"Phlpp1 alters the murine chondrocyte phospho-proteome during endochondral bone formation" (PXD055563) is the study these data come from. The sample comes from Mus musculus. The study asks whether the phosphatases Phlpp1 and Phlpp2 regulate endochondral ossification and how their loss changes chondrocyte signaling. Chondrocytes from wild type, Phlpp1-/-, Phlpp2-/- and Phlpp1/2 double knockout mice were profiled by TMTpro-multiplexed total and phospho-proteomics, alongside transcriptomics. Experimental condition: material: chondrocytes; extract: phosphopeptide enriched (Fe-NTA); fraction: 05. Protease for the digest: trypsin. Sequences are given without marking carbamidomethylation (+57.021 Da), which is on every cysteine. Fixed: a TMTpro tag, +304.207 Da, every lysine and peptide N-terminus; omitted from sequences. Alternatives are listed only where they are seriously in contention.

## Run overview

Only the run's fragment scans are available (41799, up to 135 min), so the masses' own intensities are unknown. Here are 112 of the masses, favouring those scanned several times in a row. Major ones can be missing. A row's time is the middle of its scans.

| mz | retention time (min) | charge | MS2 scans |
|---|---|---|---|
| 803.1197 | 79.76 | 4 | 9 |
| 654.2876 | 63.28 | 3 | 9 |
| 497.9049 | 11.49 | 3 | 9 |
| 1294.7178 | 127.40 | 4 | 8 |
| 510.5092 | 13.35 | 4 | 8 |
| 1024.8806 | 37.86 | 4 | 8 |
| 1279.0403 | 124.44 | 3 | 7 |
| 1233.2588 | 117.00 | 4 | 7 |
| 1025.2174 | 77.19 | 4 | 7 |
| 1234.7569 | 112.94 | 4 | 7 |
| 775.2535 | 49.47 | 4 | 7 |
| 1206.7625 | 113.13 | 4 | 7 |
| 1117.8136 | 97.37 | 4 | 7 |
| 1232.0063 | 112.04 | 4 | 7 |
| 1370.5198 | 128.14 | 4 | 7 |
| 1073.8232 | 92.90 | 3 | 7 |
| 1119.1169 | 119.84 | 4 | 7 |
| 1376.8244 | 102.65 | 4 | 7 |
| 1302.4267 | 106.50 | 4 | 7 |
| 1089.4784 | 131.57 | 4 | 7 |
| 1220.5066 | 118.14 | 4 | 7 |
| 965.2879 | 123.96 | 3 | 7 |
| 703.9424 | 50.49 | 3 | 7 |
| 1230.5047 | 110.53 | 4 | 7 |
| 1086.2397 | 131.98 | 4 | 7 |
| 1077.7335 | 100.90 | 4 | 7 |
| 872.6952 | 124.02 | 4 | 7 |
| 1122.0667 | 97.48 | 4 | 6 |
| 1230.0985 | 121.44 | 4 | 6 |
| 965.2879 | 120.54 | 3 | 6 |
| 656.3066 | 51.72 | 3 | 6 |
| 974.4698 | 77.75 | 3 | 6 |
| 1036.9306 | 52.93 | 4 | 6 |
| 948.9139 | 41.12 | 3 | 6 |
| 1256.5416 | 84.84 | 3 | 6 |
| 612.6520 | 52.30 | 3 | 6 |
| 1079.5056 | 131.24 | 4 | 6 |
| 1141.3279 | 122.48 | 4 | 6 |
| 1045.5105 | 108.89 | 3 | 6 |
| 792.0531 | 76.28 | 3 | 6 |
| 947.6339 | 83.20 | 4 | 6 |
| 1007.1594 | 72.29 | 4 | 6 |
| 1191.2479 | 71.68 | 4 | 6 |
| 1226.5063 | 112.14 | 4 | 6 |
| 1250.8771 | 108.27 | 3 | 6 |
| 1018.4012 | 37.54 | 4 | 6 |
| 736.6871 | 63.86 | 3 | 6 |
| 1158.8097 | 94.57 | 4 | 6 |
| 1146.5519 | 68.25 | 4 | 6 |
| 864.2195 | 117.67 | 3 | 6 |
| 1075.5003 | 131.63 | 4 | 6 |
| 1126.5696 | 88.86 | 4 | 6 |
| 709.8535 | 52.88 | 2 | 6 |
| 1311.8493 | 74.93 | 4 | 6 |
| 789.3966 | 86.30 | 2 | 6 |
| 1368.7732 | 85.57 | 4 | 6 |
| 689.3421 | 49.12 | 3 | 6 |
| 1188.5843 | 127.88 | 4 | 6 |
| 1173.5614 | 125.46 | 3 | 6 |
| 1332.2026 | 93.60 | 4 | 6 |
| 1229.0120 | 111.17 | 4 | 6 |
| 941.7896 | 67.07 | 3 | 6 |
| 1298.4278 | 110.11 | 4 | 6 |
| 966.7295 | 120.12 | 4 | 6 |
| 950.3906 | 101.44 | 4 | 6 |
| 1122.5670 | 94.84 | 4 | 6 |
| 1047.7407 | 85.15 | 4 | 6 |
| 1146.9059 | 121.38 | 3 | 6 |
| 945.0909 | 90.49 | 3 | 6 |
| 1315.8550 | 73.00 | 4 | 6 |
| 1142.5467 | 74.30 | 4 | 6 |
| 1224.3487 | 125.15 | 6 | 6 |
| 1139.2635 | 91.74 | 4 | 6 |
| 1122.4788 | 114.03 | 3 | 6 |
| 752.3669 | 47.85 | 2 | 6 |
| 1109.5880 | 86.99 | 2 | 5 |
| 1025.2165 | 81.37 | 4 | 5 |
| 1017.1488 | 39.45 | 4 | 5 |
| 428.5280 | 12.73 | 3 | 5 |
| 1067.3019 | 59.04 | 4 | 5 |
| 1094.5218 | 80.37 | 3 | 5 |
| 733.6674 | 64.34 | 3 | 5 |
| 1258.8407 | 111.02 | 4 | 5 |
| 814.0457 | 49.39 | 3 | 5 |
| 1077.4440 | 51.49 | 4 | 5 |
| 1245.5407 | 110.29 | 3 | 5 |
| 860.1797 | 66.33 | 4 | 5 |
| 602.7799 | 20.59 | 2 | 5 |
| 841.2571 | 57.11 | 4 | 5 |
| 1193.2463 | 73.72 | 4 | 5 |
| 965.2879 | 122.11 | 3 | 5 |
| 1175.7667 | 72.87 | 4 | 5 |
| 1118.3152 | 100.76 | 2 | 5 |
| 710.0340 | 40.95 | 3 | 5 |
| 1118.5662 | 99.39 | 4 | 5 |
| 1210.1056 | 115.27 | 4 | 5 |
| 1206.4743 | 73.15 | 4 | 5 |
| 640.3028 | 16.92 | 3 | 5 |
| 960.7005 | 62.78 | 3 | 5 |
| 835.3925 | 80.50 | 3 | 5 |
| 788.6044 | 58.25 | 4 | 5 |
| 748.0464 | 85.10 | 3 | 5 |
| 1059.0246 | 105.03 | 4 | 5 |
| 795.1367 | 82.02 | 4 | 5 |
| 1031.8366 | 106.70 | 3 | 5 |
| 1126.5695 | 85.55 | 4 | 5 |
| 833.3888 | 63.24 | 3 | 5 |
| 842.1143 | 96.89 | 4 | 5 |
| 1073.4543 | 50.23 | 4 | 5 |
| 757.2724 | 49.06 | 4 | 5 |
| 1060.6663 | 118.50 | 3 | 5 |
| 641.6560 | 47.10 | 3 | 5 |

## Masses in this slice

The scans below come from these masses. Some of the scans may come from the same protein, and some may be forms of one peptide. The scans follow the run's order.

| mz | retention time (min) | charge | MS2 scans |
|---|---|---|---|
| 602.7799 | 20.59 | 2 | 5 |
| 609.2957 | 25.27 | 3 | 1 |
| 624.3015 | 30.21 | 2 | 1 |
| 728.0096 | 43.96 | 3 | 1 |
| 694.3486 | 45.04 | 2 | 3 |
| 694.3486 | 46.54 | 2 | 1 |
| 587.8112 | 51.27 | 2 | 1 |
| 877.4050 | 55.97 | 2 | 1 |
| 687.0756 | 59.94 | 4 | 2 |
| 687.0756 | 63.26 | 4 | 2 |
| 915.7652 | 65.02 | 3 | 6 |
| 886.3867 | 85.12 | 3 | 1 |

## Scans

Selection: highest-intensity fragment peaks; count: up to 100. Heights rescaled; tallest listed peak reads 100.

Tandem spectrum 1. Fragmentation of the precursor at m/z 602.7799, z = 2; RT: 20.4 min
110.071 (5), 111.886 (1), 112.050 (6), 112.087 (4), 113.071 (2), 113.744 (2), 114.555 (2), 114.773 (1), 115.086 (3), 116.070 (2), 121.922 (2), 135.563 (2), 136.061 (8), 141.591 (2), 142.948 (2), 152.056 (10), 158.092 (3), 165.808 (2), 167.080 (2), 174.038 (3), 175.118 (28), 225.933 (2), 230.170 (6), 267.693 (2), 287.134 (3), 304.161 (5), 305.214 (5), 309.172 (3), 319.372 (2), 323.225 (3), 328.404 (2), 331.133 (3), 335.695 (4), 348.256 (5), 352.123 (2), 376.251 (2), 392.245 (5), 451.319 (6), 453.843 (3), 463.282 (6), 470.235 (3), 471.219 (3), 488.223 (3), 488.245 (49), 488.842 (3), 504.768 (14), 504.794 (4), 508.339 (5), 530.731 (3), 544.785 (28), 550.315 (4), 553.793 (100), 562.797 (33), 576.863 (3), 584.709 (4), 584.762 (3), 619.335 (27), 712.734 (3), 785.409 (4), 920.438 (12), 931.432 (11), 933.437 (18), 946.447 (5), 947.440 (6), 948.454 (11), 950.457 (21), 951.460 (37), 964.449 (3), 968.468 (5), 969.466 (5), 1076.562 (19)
Peak identities: 175.118 is y1 +R; 304.161 is y2 +E; 488.245 is y4 +SP; 376.251 is b1 +A; 463.282 is b2 +S; 550.315 is b3 +S; 158.092 is y1-NH3; 287.134 is y2-NH3; 470.235 is y4-H2O; 471.219 is y4-NH3; 619.335 is b4-H3PO4; 348.256 is a1; 553.793 is parent-H3PO4 2+; 112.087 is imm(R-NH3); 305.214 is cleaved tag
Best hit: ASSS(+79.97)SPER (90%)

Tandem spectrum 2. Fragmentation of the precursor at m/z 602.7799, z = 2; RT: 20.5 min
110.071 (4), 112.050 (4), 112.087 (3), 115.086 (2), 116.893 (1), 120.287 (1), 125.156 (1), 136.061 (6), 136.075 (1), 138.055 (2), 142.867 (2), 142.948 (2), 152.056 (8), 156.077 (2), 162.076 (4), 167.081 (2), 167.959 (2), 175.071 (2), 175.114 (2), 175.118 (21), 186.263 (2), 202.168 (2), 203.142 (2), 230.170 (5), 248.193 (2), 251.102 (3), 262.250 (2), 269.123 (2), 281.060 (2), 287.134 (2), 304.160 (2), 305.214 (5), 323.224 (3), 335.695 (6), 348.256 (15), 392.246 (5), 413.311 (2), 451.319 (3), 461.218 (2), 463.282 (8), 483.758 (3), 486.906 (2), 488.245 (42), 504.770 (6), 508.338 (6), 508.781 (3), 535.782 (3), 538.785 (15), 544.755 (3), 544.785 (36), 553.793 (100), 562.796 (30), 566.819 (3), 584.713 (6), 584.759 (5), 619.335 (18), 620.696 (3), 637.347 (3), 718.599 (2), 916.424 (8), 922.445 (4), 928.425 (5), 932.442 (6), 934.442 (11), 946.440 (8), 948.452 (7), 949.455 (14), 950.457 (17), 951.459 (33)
Peak identities: 175.118 is y1 +R; 304.160 is y2 +E; 488.245 is y4 +SP; 463.282 is b2 +AS; 287.134 is y2-NH3; 619.335 is b4-H3PO4; 348.256 is a1; 553.793 is parent-H3PO4 2+; 112.087 is imm(R-NH3); 305.214 is cleaved tag
Best hit: ASSS(+79.97)SPER (45%); ASSSS(+79.97)PER (30%); ASS(+79.97)SSPER (15%)

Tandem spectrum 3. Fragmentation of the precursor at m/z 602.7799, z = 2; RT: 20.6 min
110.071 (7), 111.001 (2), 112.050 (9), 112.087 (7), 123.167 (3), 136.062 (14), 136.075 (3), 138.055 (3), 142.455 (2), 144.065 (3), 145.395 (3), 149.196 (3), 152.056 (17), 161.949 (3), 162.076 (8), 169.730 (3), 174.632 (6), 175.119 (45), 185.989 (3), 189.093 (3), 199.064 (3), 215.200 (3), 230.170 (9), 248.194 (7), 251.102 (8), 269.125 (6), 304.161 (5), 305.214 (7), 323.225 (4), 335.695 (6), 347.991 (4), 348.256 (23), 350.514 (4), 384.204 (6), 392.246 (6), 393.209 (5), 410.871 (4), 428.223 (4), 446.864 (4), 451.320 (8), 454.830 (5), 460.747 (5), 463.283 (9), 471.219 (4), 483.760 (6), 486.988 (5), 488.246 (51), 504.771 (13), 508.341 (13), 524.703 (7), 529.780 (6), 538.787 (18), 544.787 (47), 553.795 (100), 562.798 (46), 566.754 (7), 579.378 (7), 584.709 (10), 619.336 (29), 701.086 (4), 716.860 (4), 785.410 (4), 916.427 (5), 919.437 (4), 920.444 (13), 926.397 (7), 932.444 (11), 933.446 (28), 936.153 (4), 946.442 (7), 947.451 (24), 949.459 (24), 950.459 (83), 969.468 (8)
Peak identities: 175.119 is y1 +R; 304.161 is y2 +E; 488.246 is y4 +SP; 463.283 is b2 +AS; 471.219 is y4-NH3; 619.336 is b4-H3PO4; 348.256 is a1; 553.795 is parent-H3PO4 2+; 112.087 is imm(R-NH3); 305.214 is cleaved tag
Best hit: ASSS(+79.97)SPER (45%); ASS(+79.97)SSPER (45%)

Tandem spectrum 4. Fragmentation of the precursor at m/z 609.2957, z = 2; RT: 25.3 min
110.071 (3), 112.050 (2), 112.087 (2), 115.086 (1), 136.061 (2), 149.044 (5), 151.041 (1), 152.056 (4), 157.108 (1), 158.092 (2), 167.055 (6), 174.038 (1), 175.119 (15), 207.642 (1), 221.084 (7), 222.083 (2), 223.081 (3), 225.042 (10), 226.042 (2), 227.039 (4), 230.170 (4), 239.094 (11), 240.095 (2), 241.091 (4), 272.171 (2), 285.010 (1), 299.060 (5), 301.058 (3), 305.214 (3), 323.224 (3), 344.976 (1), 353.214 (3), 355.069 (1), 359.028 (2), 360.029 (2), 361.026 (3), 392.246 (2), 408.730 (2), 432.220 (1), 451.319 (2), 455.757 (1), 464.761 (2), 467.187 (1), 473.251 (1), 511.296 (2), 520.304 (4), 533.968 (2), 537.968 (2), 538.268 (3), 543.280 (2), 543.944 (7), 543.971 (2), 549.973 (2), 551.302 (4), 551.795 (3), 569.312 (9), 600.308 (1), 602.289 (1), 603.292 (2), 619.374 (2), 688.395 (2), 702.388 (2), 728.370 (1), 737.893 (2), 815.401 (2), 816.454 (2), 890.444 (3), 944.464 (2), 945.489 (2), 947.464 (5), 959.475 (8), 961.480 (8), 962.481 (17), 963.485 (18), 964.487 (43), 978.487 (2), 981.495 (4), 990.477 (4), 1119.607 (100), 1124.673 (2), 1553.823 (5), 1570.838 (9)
Peak identities: 175.119 is y1 +R; 432.220 is y3 +QE; 392.246 is b1 +S; 520.304 is b2 +Q; 619.374 is b3 +V; 157.108 is y1-H2O; 158.092 is y1-NH3; 600.308 is y5-H3PO4; 728.370 is y6-H3PO4; 688.395 is b4-H3PO4; 816.454 is b5-H3PO4; 945.489 is b6-H3PO4; 112.087 is imm(R-NH3); 305.214 is cleaved tag
Best hit: SQVS(+79.97)QER (90%)

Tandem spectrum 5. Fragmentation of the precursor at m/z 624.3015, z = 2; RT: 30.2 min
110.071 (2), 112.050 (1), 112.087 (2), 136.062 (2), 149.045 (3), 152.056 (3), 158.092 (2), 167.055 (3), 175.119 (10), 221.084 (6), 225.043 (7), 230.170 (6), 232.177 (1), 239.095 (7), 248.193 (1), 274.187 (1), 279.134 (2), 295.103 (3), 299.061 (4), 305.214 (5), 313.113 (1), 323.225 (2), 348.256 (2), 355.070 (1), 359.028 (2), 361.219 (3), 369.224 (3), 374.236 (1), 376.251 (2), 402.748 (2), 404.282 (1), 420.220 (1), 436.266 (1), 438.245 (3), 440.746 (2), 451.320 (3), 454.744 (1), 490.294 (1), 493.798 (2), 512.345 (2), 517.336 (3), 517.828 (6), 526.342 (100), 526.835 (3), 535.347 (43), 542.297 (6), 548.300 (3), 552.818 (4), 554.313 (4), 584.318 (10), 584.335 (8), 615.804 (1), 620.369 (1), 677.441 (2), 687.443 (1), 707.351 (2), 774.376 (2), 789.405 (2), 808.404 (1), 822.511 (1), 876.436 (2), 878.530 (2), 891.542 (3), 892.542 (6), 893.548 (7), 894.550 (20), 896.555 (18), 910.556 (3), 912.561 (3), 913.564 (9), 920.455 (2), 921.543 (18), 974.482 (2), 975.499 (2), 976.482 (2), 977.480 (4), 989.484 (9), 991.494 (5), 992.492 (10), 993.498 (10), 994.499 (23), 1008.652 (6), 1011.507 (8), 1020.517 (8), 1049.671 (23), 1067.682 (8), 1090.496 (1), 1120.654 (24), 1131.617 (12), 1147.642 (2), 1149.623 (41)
Peak identities: 175.119 is y1 +R; 274.187 is y2 +V; 361.219 is y3 +S; 376.251 is b1 +A; 490.294 is b2 +N; 158.092 is y1-NH3; 774.376 is y7-H3PO4; 789.405 is b5-H3PO4; 876.436 is b6-H3PO4; 975.499 is b7-H3PO4; 348.256 is a1; 112.087 is imm(R-NH3); 305.214 is cleaved tag
Best hit: ANS(+79.97)TESVR (55%); ANST(+79.97)ESVR (30%)

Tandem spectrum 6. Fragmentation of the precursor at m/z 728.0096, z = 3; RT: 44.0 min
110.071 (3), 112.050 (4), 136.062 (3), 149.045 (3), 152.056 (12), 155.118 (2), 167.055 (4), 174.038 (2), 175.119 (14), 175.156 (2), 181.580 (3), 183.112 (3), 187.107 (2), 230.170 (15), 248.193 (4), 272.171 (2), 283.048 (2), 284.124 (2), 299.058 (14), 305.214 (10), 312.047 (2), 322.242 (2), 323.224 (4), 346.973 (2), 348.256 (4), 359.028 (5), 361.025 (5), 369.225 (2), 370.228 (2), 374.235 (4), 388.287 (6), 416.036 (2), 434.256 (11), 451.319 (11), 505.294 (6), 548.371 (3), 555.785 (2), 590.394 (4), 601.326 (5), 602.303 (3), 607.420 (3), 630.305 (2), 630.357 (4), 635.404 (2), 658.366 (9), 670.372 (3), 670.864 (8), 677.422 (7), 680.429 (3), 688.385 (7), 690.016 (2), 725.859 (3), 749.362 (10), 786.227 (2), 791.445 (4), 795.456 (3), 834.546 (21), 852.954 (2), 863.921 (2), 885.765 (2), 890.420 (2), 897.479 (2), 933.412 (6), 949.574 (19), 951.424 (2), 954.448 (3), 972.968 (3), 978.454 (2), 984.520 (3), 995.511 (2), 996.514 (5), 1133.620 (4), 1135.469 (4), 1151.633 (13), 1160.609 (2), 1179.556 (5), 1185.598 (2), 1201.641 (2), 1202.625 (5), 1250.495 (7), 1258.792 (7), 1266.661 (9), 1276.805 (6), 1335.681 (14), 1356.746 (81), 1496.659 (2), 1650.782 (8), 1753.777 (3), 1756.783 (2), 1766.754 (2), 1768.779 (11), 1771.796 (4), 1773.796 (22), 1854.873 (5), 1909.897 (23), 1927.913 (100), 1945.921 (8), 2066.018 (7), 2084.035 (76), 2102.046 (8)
Peak identities: 175.119 is y1 +R; 607.420 is y2 +K; 834.546 is y4 +NI; 949.574 is y5 +D; 1151.633 is y7 +SD; 1266.661 is y8 +D; 434.256 is b1 +E; 505.294 is b2 +A; 749.362 is b4 +ED; 590.394 is y2-NH3; 1133.620 is y7-H2O; 1335.681 is y9-H3PO4; 725.859 is y10-H3PO4 2+; 1650.782 is y12-H3PO4; 933.412 is b6-H3PO4; 1135.469 is b8-H3PO4; 1250.495 is b9-H3PO4; 305.214 is cleaved tag
Best hit: EAEDS(+79.97)DSDDNIKR (98%)

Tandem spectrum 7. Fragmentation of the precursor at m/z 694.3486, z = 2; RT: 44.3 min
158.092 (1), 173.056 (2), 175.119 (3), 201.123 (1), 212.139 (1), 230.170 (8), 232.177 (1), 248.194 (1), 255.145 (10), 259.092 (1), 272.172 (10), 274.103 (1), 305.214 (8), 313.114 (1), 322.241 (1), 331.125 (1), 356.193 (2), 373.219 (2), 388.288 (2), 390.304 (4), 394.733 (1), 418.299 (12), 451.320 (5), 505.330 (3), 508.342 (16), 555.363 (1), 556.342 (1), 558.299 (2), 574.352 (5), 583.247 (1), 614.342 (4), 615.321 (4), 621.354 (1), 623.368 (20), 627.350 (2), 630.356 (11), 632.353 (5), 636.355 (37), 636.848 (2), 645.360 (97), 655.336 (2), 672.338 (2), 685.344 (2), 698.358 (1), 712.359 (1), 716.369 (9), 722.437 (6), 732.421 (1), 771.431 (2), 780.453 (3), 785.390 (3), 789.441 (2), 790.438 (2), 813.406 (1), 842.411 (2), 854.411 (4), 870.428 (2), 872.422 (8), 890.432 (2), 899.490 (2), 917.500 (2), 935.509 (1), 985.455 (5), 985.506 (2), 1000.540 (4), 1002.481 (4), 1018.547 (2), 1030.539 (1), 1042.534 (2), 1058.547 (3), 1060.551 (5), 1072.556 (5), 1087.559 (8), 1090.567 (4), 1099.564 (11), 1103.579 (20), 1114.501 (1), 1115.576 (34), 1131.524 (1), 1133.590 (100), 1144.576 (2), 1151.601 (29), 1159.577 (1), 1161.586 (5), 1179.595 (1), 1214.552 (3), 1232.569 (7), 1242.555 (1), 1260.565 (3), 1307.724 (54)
Peak identities: 175.119 is y1 +R; 272.172 is y2 +P; 373.219 is y3 +T; 558.299 is y5 +GQ; 615.321 is y6 +G; 716.369 is y7 +T; 418.299 is b1 +L; 505.330 is b2 +S; 158.092 is y1-NH3; 255.145 is y2-NH3; 356.193 is y3-NH3; 698.358 is y7-H2O; 785.390 is y8-H3PO4; 872.422 is y9-H3PO4; 574.352 is b3-H3PO4; 732.421 is b5-H3PO4; 789.441 is b6-H3PO4; 917.500 is b7-H3PO4; 1018.547 is b8-H3PO4; 390.304 is a1; 645.360 is parent-H3PO4 2+; 685.344 is parent-H2O 2+; 305.214 is cleaved tag
Best hit: LSS(+79.97)TGGQTPR (98%)

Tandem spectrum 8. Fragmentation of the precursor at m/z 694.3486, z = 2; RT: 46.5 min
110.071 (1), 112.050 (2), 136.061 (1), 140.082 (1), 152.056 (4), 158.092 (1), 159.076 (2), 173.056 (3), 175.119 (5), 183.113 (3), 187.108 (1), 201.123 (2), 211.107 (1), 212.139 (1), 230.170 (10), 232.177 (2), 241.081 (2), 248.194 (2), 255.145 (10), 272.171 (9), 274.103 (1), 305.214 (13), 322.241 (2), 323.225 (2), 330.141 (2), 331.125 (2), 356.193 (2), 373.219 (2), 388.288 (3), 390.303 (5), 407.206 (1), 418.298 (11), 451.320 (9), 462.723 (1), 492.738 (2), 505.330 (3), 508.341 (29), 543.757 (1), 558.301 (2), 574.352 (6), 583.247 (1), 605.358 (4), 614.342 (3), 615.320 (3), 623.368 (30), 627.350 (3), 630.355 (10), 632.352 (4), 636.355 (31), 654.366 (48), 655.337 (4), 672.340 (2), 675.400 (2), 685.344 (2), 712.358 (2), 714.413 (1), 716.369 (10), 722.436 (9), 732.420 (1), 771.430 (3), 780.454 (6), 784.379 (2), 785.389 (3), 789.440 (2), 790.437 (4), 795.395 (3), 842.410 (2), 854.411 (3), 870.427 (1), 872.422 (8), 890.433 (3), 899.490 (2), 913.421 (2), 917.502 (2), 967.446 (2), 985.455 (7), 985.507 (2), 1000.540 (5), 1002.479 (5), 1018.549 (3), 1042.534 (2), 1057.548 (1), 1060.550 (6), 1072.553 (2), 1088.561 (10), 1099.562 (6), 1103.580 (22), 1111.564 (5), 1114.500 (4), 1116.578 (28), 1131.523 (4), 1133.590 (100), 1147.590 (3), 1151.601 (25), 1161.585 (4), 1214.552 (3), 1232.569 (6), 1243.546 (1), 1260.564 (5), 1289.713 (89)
The same precursor as scan 7, but 2 min later. Recurring here: that scan's b1, b2, y1, y2, y3, y5, y6 and y7.
Peak identities: 175.119 is y1 +R; 272.171 is y2 +P; 373.219 is y3 +T; 558.301 is y5 +GQ; 615.320 is y6 +G; 716.369 is y7 +T; 418.298 is b1 +L; 505.330 is b2 +S; 158.092 is y1-NH3; 255.145 is y2-NH3; 356.193 is y3-NH3; 785.389 is y8-H3PO4; 872.422 is y9-H3PO4; 574.352 is b3-H3PO4; 675.400 is b4-H3PO4; 732.420 is b5-H3PO4; 789.440 is b6-H3PO4; 917.502 is b7-H3PO4; 1018.549 is b8-H3PO4; 390.303 is a1; 685.344 is parent-H2O 2+; 305.214 is cleaved tag
Best hit: LSS(+79.97)TGGQTPR (90%)

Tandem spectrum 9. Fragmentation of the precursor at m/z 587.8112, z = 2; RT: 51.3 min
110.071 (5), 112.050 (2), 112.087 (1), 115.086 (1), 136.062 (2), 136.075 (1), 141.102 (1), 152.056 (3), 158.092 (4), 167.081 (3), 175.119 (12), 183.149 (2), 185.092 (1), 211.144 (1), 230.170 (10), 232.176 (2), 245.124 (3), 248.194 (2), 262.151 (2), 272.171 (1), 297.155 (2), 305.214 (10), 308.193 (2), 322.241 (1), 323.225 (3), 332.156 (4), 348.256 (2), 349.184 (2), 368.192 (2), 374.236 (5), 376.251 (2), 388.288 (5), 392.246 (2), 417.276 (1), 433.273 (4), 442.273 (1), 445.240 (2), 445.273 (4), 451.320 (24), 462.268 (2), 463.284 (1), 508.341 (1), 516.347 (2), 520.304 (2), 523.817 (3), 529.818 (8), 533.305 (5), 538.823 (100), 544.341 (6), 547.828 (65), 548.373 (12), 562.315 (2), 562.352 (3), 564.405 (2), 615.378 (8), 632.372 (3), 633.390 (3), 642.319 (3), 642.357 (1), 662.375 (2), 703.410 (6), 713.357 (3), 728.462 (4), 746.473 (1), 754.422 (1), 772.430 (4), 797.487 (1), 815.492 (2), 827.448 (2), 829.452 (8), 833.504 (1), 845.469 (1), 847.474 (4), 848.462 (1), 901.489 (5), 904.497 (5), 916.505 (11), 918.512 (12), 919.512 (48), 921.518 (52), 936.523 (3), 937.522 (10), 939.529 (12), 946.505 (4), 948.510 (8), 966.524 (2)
Peak identities: 175.119 is y1 +R; 262.151 is y2 +S; 349.184 is y3 +S; 462.268 is y4 +L; 533.305 is y5 +A; 632.372 is y6 +V; 703.410 is y7 +A; 642.319 is b3 +S(+79.97)AV; 713.357 is b4 +A; 158.092 is y1-NH3; 245.124 is y2-NH3; 332.156 is y3-NH3; 445.240 is y4-NH3; 445.273 is b2-H3PO4; 544.341 is b3-H3PO4; 615.378 is b4-H3PO4; 728.462 is b5-H3PO4; 815.492 is b6-H3PO4; 538.823 is parent-H3PO4 2+; 112.087 is imm(R-NH3); 305.214 is cleaved tag
Best hit: S(+79.97)AVALSSR (99%)

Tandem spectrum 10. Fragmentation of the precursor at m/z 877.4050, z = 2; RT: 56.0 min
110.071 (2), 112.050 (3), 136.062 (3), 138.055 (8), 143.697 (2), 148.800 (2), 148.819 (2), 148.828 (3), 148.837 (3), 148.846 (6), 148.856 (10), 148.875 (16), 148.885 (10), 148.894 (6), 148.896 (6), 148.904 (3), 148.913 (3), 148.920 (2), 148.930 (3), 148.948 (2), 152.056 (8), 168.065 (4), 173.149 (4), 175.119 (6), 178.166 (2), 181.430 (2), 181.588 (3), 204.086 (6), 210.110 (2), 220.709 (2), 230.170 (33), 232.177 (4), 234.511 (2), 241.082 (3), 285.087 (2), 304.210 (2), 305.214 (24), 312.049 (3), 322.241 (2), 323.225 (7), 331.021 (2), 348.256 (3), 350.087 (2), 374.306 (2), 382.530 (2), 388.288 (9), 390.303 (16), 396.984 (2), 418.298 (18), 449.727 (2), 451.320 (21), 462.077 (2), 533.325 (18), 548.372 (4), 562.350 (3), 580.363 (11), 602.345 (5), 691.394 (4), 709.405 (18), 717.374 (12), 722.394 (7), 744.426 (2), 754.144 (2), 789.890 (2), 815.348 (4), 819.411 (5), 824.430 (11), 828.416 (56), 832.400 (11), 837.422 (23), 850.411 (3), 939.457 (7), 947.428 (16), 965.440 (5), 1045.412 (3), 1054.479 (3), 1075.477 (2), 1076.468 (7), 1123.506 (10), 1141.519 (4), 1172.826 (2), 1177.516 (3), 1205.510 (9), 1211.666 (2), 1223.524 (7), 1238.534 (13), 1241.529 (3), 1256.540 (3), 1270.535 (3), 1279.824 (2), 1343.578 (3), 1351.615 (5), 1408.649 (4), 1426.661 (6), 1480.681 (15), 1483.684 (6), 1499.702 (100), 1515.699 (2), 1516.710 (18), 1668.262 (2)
Peak identities: 451.320 is y1 +K; 580.363 is y2 +E; 709.405 is y3 +E; 824.430 is y4 +D; 939.457 is y5 +D; 1054.479 is y6 +D; 418.298 is b1 +I; 533.325 is b2 +D; 815.348 is b4 +S(+79.97)D; 1045.412 is b6 +DD; 562.350 is y2-H2O; 691.394 is y3-H2O; 1123.506 is y7-H3PO4; 1238.534 is y8-H3PO4; 602.345 is b3-H3PO4; 717.374 is b4-H3PO4; 832.400 is b5-H3PO4; 947.428 is b6-H3PO4; 1076.468 is b7-H3PO4; 1205.510 is b8-H3PO4; 390.303 is a1; 828.416 is parent-H3PO4 2+; 305.214 is cleaved tag
Best hit: IDS(+79.97)DDDEEK (99%)

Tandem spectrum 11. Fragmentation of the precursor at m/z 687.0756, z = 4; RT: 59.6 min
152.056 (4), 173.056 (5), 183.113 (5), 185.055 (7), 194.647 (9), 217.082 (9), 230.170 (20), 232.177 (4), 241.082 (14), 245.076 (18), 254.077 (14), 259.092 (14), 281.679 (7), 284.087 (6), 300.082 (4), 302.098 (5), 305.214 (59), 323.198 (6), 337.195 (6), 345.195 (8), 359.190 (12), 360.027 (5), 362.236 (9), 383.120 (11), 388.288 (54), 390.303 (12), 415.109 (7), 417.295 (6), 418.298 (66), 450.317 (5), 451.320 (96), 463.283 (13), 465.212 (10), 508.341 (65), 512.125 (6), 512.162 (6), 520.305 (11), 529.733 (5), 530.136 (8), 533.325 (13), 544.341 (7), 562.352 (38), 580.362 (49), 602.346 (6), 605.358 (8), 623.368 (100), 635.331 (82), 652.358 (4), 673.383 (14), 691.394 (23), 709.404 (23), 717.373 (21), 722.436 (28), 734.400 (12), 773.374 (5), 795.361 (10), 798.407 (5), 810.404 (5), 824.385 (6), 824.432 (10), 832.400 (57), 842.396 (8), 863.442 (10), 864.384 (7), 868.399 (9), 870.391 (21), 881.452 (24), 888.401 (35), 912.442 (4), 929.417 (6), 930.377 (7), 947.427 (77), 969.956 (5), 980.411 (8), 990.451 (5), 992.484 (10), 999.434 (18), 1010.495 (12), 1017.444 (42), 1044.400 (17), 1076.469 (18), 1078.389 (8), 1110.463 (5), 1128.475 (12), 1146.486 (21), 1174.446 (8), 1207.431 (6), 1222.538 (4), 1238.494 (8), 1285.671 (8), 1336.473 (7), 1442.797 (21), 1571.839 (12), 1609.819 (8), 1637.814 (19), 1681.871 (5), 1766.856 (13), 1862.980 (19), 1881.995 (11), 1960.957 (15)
Against scan 10, the neutral mass is about 991.48 Da heavier. Shared peaks include scan 10's b1, b2, y1, y2, y3 and y4.
Peak identities: 451.320 is y1 +K; 580.362 is y2 +E; 709.404 is y3 +E; 824.432 is y4 +D; 881.452 is y5 +G; 1010.495 is y6 +E; 1442.797 is y7 +K; 1571.839 is y8 +E; 418.298 is b1 +I; 533.325 is b2 +D; 930.377 is b5 +S(+79.97)DD; 1174.446 is b7 +DE; 868.399 is b9 2+ +EK; 562.352 is y2-H2O; 281.679 is y2-H2O 2+; 691.394 is y3-H2O; 863.442 is y5-H2O; 992.484 is y6-H2O; 602.346 is b3-H3PO4; 717.373 is b4-H3PO4; 832.400 is b5-H3PO4; 947.427 is b6-H3PO4; 1076.469 is b7-H3PO4; 1637.814 is b9-H3PO4; 1766.856 is b10-H3PO4; 912.442 is b11-H3PO4 2+; 969.956 is b12-H3PO4 2+; 390.303 is a1; 284.087 is int EGD-H2O; 302.098 is int EGD; 734.400 is int KEGD; 305.214 is cleaved tag
Best hit: IDS(+79.97)DDDEEKEGDEEK (99%)

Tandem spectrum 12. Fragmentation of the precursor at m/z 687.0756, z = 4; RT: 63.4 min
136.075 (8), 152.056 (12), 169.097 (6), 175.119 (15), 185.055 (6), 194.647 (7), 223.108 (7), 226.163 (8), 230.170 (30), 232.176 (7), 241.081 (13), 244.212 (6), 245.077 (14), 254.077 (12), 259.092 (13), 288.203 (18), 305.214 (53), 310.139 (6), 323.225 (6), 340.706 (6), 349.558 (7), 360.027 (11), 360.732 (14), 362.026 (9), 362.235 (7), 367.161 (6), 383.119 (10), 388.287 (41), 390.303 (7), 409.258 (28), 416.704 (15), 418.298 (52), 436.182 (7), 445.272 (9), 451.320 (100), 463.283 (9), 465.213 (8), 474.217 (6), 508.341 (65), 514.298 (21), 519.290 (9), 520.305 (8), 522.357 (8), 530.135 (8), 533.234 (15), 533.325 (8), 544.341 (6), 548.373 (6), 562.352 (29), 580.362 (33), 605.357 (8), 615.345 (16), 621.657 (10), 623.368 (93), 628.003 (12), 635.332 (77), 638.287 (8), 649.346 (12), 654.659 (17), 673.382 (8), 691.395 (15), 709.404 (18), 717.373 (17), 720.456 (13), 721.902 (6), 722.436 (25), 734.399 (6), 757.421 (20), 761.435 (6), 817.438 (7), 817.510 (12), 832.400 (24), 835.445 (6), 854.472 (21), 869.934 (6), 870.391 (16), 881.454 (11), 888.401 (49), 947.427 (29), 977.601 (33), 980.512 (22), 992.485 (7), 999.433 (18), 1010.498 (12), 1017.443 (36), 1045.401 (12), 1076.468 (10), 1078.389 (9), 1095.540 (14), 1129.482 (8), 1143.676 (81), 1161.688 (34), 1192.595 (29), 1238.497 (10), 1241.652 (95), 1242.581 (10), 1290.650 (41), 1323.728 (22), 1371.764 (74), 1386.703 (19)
The same precursor as scan 11, but 4 min later. Shared peaks include that scan's b1, b2, y1, y2, y3, y5 and y6.
Peak identities: 451.320 is y1 +K; 226.163 is y1 2+; 580.362 is y2 +E; 709.404 is y3 +E; 881.454 is y5 +GD; 1010.498 is y6 +E; 721.902 is y7 2+ +K; 418.298 is b1 +I; 533.325 is b2 +D; 1045.401 is b6; 562.352 is y2-H2O; 691.395 is y3-H2O; 992.485 is y6-H2O; 717.373 is b4-H3PO4; 832.400 is b5-H3PO4; 947.427 is b6-H3PO4; 1076.468 is b7-H3PO4; 390.303 is a1; 734.399 is int KEGD; 305.214 is cleaved tag
Best hit: IDS(+79.97)DDDEEKEGDEEK (99%)

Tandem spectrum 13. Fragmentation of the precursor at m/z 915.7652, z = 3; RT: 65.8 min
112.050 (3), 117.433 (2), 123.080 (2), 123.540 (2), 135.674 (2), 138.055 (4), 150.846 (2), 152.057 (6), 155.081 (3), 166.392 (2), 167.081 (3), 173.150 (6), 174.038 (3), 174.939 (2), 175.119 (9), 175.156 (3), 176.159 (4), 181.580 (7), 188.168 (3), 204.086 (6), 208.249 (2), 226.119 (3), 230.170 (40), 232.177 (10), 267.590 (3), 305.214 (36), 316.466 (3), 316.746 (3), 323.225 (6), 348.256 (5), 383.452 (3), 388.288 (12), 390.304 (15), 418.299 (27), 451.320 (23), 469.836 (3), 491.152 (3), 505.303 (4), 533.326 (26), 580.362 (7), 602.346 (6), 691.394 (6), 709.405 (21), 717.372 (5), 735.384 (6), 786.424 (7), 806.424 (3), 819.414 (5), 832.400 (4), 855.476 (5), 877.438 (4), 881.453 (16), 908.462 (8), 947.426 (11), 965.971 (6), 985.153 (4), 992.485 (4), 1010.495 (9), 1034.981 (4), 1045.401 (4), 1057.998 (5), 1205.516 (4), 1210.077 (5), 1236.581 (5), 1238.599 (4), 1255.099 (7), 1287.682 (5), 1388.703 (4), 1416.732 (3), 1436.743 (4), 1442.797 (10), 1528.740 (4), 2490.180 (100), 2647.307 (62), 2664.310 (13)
The same neutral mass as scan 11, at another charge, but 6 min later. Shared peaks include scan 11's b1, b2, y1, y2, y3, y5, y6 and y7.
Peak identities: 451.320 is y1 +K; 580.362 is y2 +E; 709.405 is y3 +E; 881.453 is y5 +GD; 1010.495 is y6 +E; 1442.797 is y7 +K; 786.424 is y8 2+ +E; 908.462 is y10 2+ +DE; 965.971 is y11 2+ +D; 418.299 is b1 +I; 533.326 is b2 +D; 1045.401 is b6; 691.394 is y3-H2O; 806.424 is y4-H2O; 992.485 is y6-H2O; 1057.998 is y13-H3PO4 2+; 602.346 is b3-H3PO4; 717.372 is b4-H3PO4; 832.400 is b5-H3PO4; 947.426 is b6-H3PO4; 1205.516 is b8-H3PO4; 819.414 is b9-H3PO4 2+; 390.304 is a1; 305.214 is cleaved tag
Best hit: IDS(+79.97)DDDEEKEGDEEK (99%)

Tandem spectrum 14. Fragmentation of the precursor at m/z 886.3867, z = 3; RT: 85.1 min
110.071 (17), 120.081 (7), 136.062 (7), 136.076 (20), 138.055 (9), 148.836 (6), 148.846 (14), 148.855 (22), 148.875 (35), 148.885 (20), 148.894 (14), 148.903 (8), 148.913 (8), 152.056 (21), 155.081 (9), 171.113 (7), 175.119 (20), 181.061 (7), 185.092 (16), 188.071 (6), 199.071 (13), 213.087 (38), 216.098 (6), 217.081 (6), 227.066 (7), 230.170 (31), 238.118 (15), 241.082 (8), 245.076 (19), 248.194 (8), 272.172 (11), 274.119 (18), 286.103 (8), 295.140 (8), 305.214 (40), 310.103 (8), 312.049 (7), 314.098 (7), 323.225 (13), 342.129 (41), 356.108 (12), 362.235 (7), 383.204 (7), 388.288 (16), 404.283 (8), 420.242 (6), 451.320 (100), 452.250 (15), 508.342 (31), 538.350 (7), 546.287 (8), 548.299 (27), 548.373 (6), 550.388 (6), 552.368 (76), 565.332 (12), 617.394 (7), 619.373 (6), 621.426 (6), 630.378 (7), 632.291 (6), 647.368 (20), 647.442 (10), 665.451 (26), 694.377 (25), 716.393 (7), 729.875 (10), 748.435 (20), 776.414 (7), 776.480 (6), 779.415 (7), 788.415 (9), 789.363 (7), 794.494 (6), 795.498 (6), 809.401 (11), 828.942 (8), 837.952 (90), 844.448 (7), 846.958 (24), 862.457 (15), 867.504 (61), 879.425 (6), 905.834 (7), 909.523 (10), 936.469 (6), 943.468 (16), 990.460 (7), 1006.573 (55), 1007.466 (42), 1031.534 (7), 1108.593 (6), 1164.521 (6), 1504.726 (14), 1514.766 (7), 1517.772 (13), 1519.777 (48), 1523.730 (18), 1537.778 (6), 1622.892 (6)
Peak identities: 451.320 is y1 +K; 552.368 is y2 +T; 665.451 is y3 +L; 794.494 is y4 +E; 909.523 is y5 +D; 1006.573 is y6 +P; 452.250 is b1 +M(+15.99); 565.332 is b2 +L; 694.377 is b3 +E; 809.401 is b4 +D; 647.442 is y3-H2O; 776.480 is y4-H2O; 630.378 is b3-CH4SO; 1007.466 is b6-H3PO4; 342.129 is int EPD; 136.076 is imm(Y); 305.214 is cleaved tag; 795.498 is y4 13C
Best hit: M(+15.99)LEDS(+79.97)ESS(+79.97)YEPDELTK (50%); M(+15.99)LEDS(+79.97)ES(+79.97)SYEPDELTK (30%); M(+15.99)LEDS(+79.97)ESSY(+79.97)EPDELTK (10%); M(+15.99)LEDSES(+79.97)S(+79.97)YEPDELTK (5%)

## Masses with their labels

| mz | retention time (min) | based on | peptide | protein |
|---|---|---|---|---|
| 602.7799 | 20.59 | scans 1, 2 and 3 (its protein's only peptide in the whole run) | ASSS(+79.97)SPER | Ezhip (rests on one peptide) |
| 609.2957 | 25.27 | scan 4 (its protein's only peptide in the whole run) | SQVS(+79.97)QER | Cdr2l (rests on one peptide) |
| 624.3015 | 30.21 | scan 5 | ANS(+79.97)TESVR (site uncertain) | Neo1 |
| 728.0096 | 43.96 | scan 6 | EAEDS(+79.97)DSDDNIKR | Iws1 |
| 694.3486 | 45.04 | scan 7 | LSS(+79.97)TGGQTPR | Iws1 |
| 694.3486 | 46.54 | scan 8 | LSS(+79.97)TGGQTPR | Iws1 |
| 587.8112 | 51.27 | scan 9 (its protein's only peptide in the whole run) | S(+79.97)AVALSSR | Tbx15 (rests on one peptide) |
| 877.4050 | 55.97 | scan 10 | IDS(+79.97)DDDEEK | Iws1 |
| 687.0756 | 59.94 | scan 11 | IDS(+79.97)DDDEEKEGDEEK | Iws1 |
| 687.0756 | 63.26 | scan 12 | IDS(+79.97)DDDEEKEGDEEK | Iws1 |
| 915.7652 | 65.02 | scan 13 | IDS(+79.97)DDDEEKEGDEEK | Iws1 |
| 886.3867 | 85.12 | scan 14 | M(+15.99)LEDS(+79.97)ESS(+79.97)YEPDELTK (site uncertain) | Neo1 |

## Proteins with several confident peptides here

- Scans 5 and 14: 2 peptides of Neogenin (Neo1, P97798). These scans cover residues 1328-1335 and 1459-1474 of its 1492 residues.
- Scans 6, 7, 8, 10, 11, 12 and 13: 4 peptides of Protein IWS1 homolog (Iws1, Q8C1D8). These scans cover residues 319-333, 454-466 and 665-674 of its 766 residues.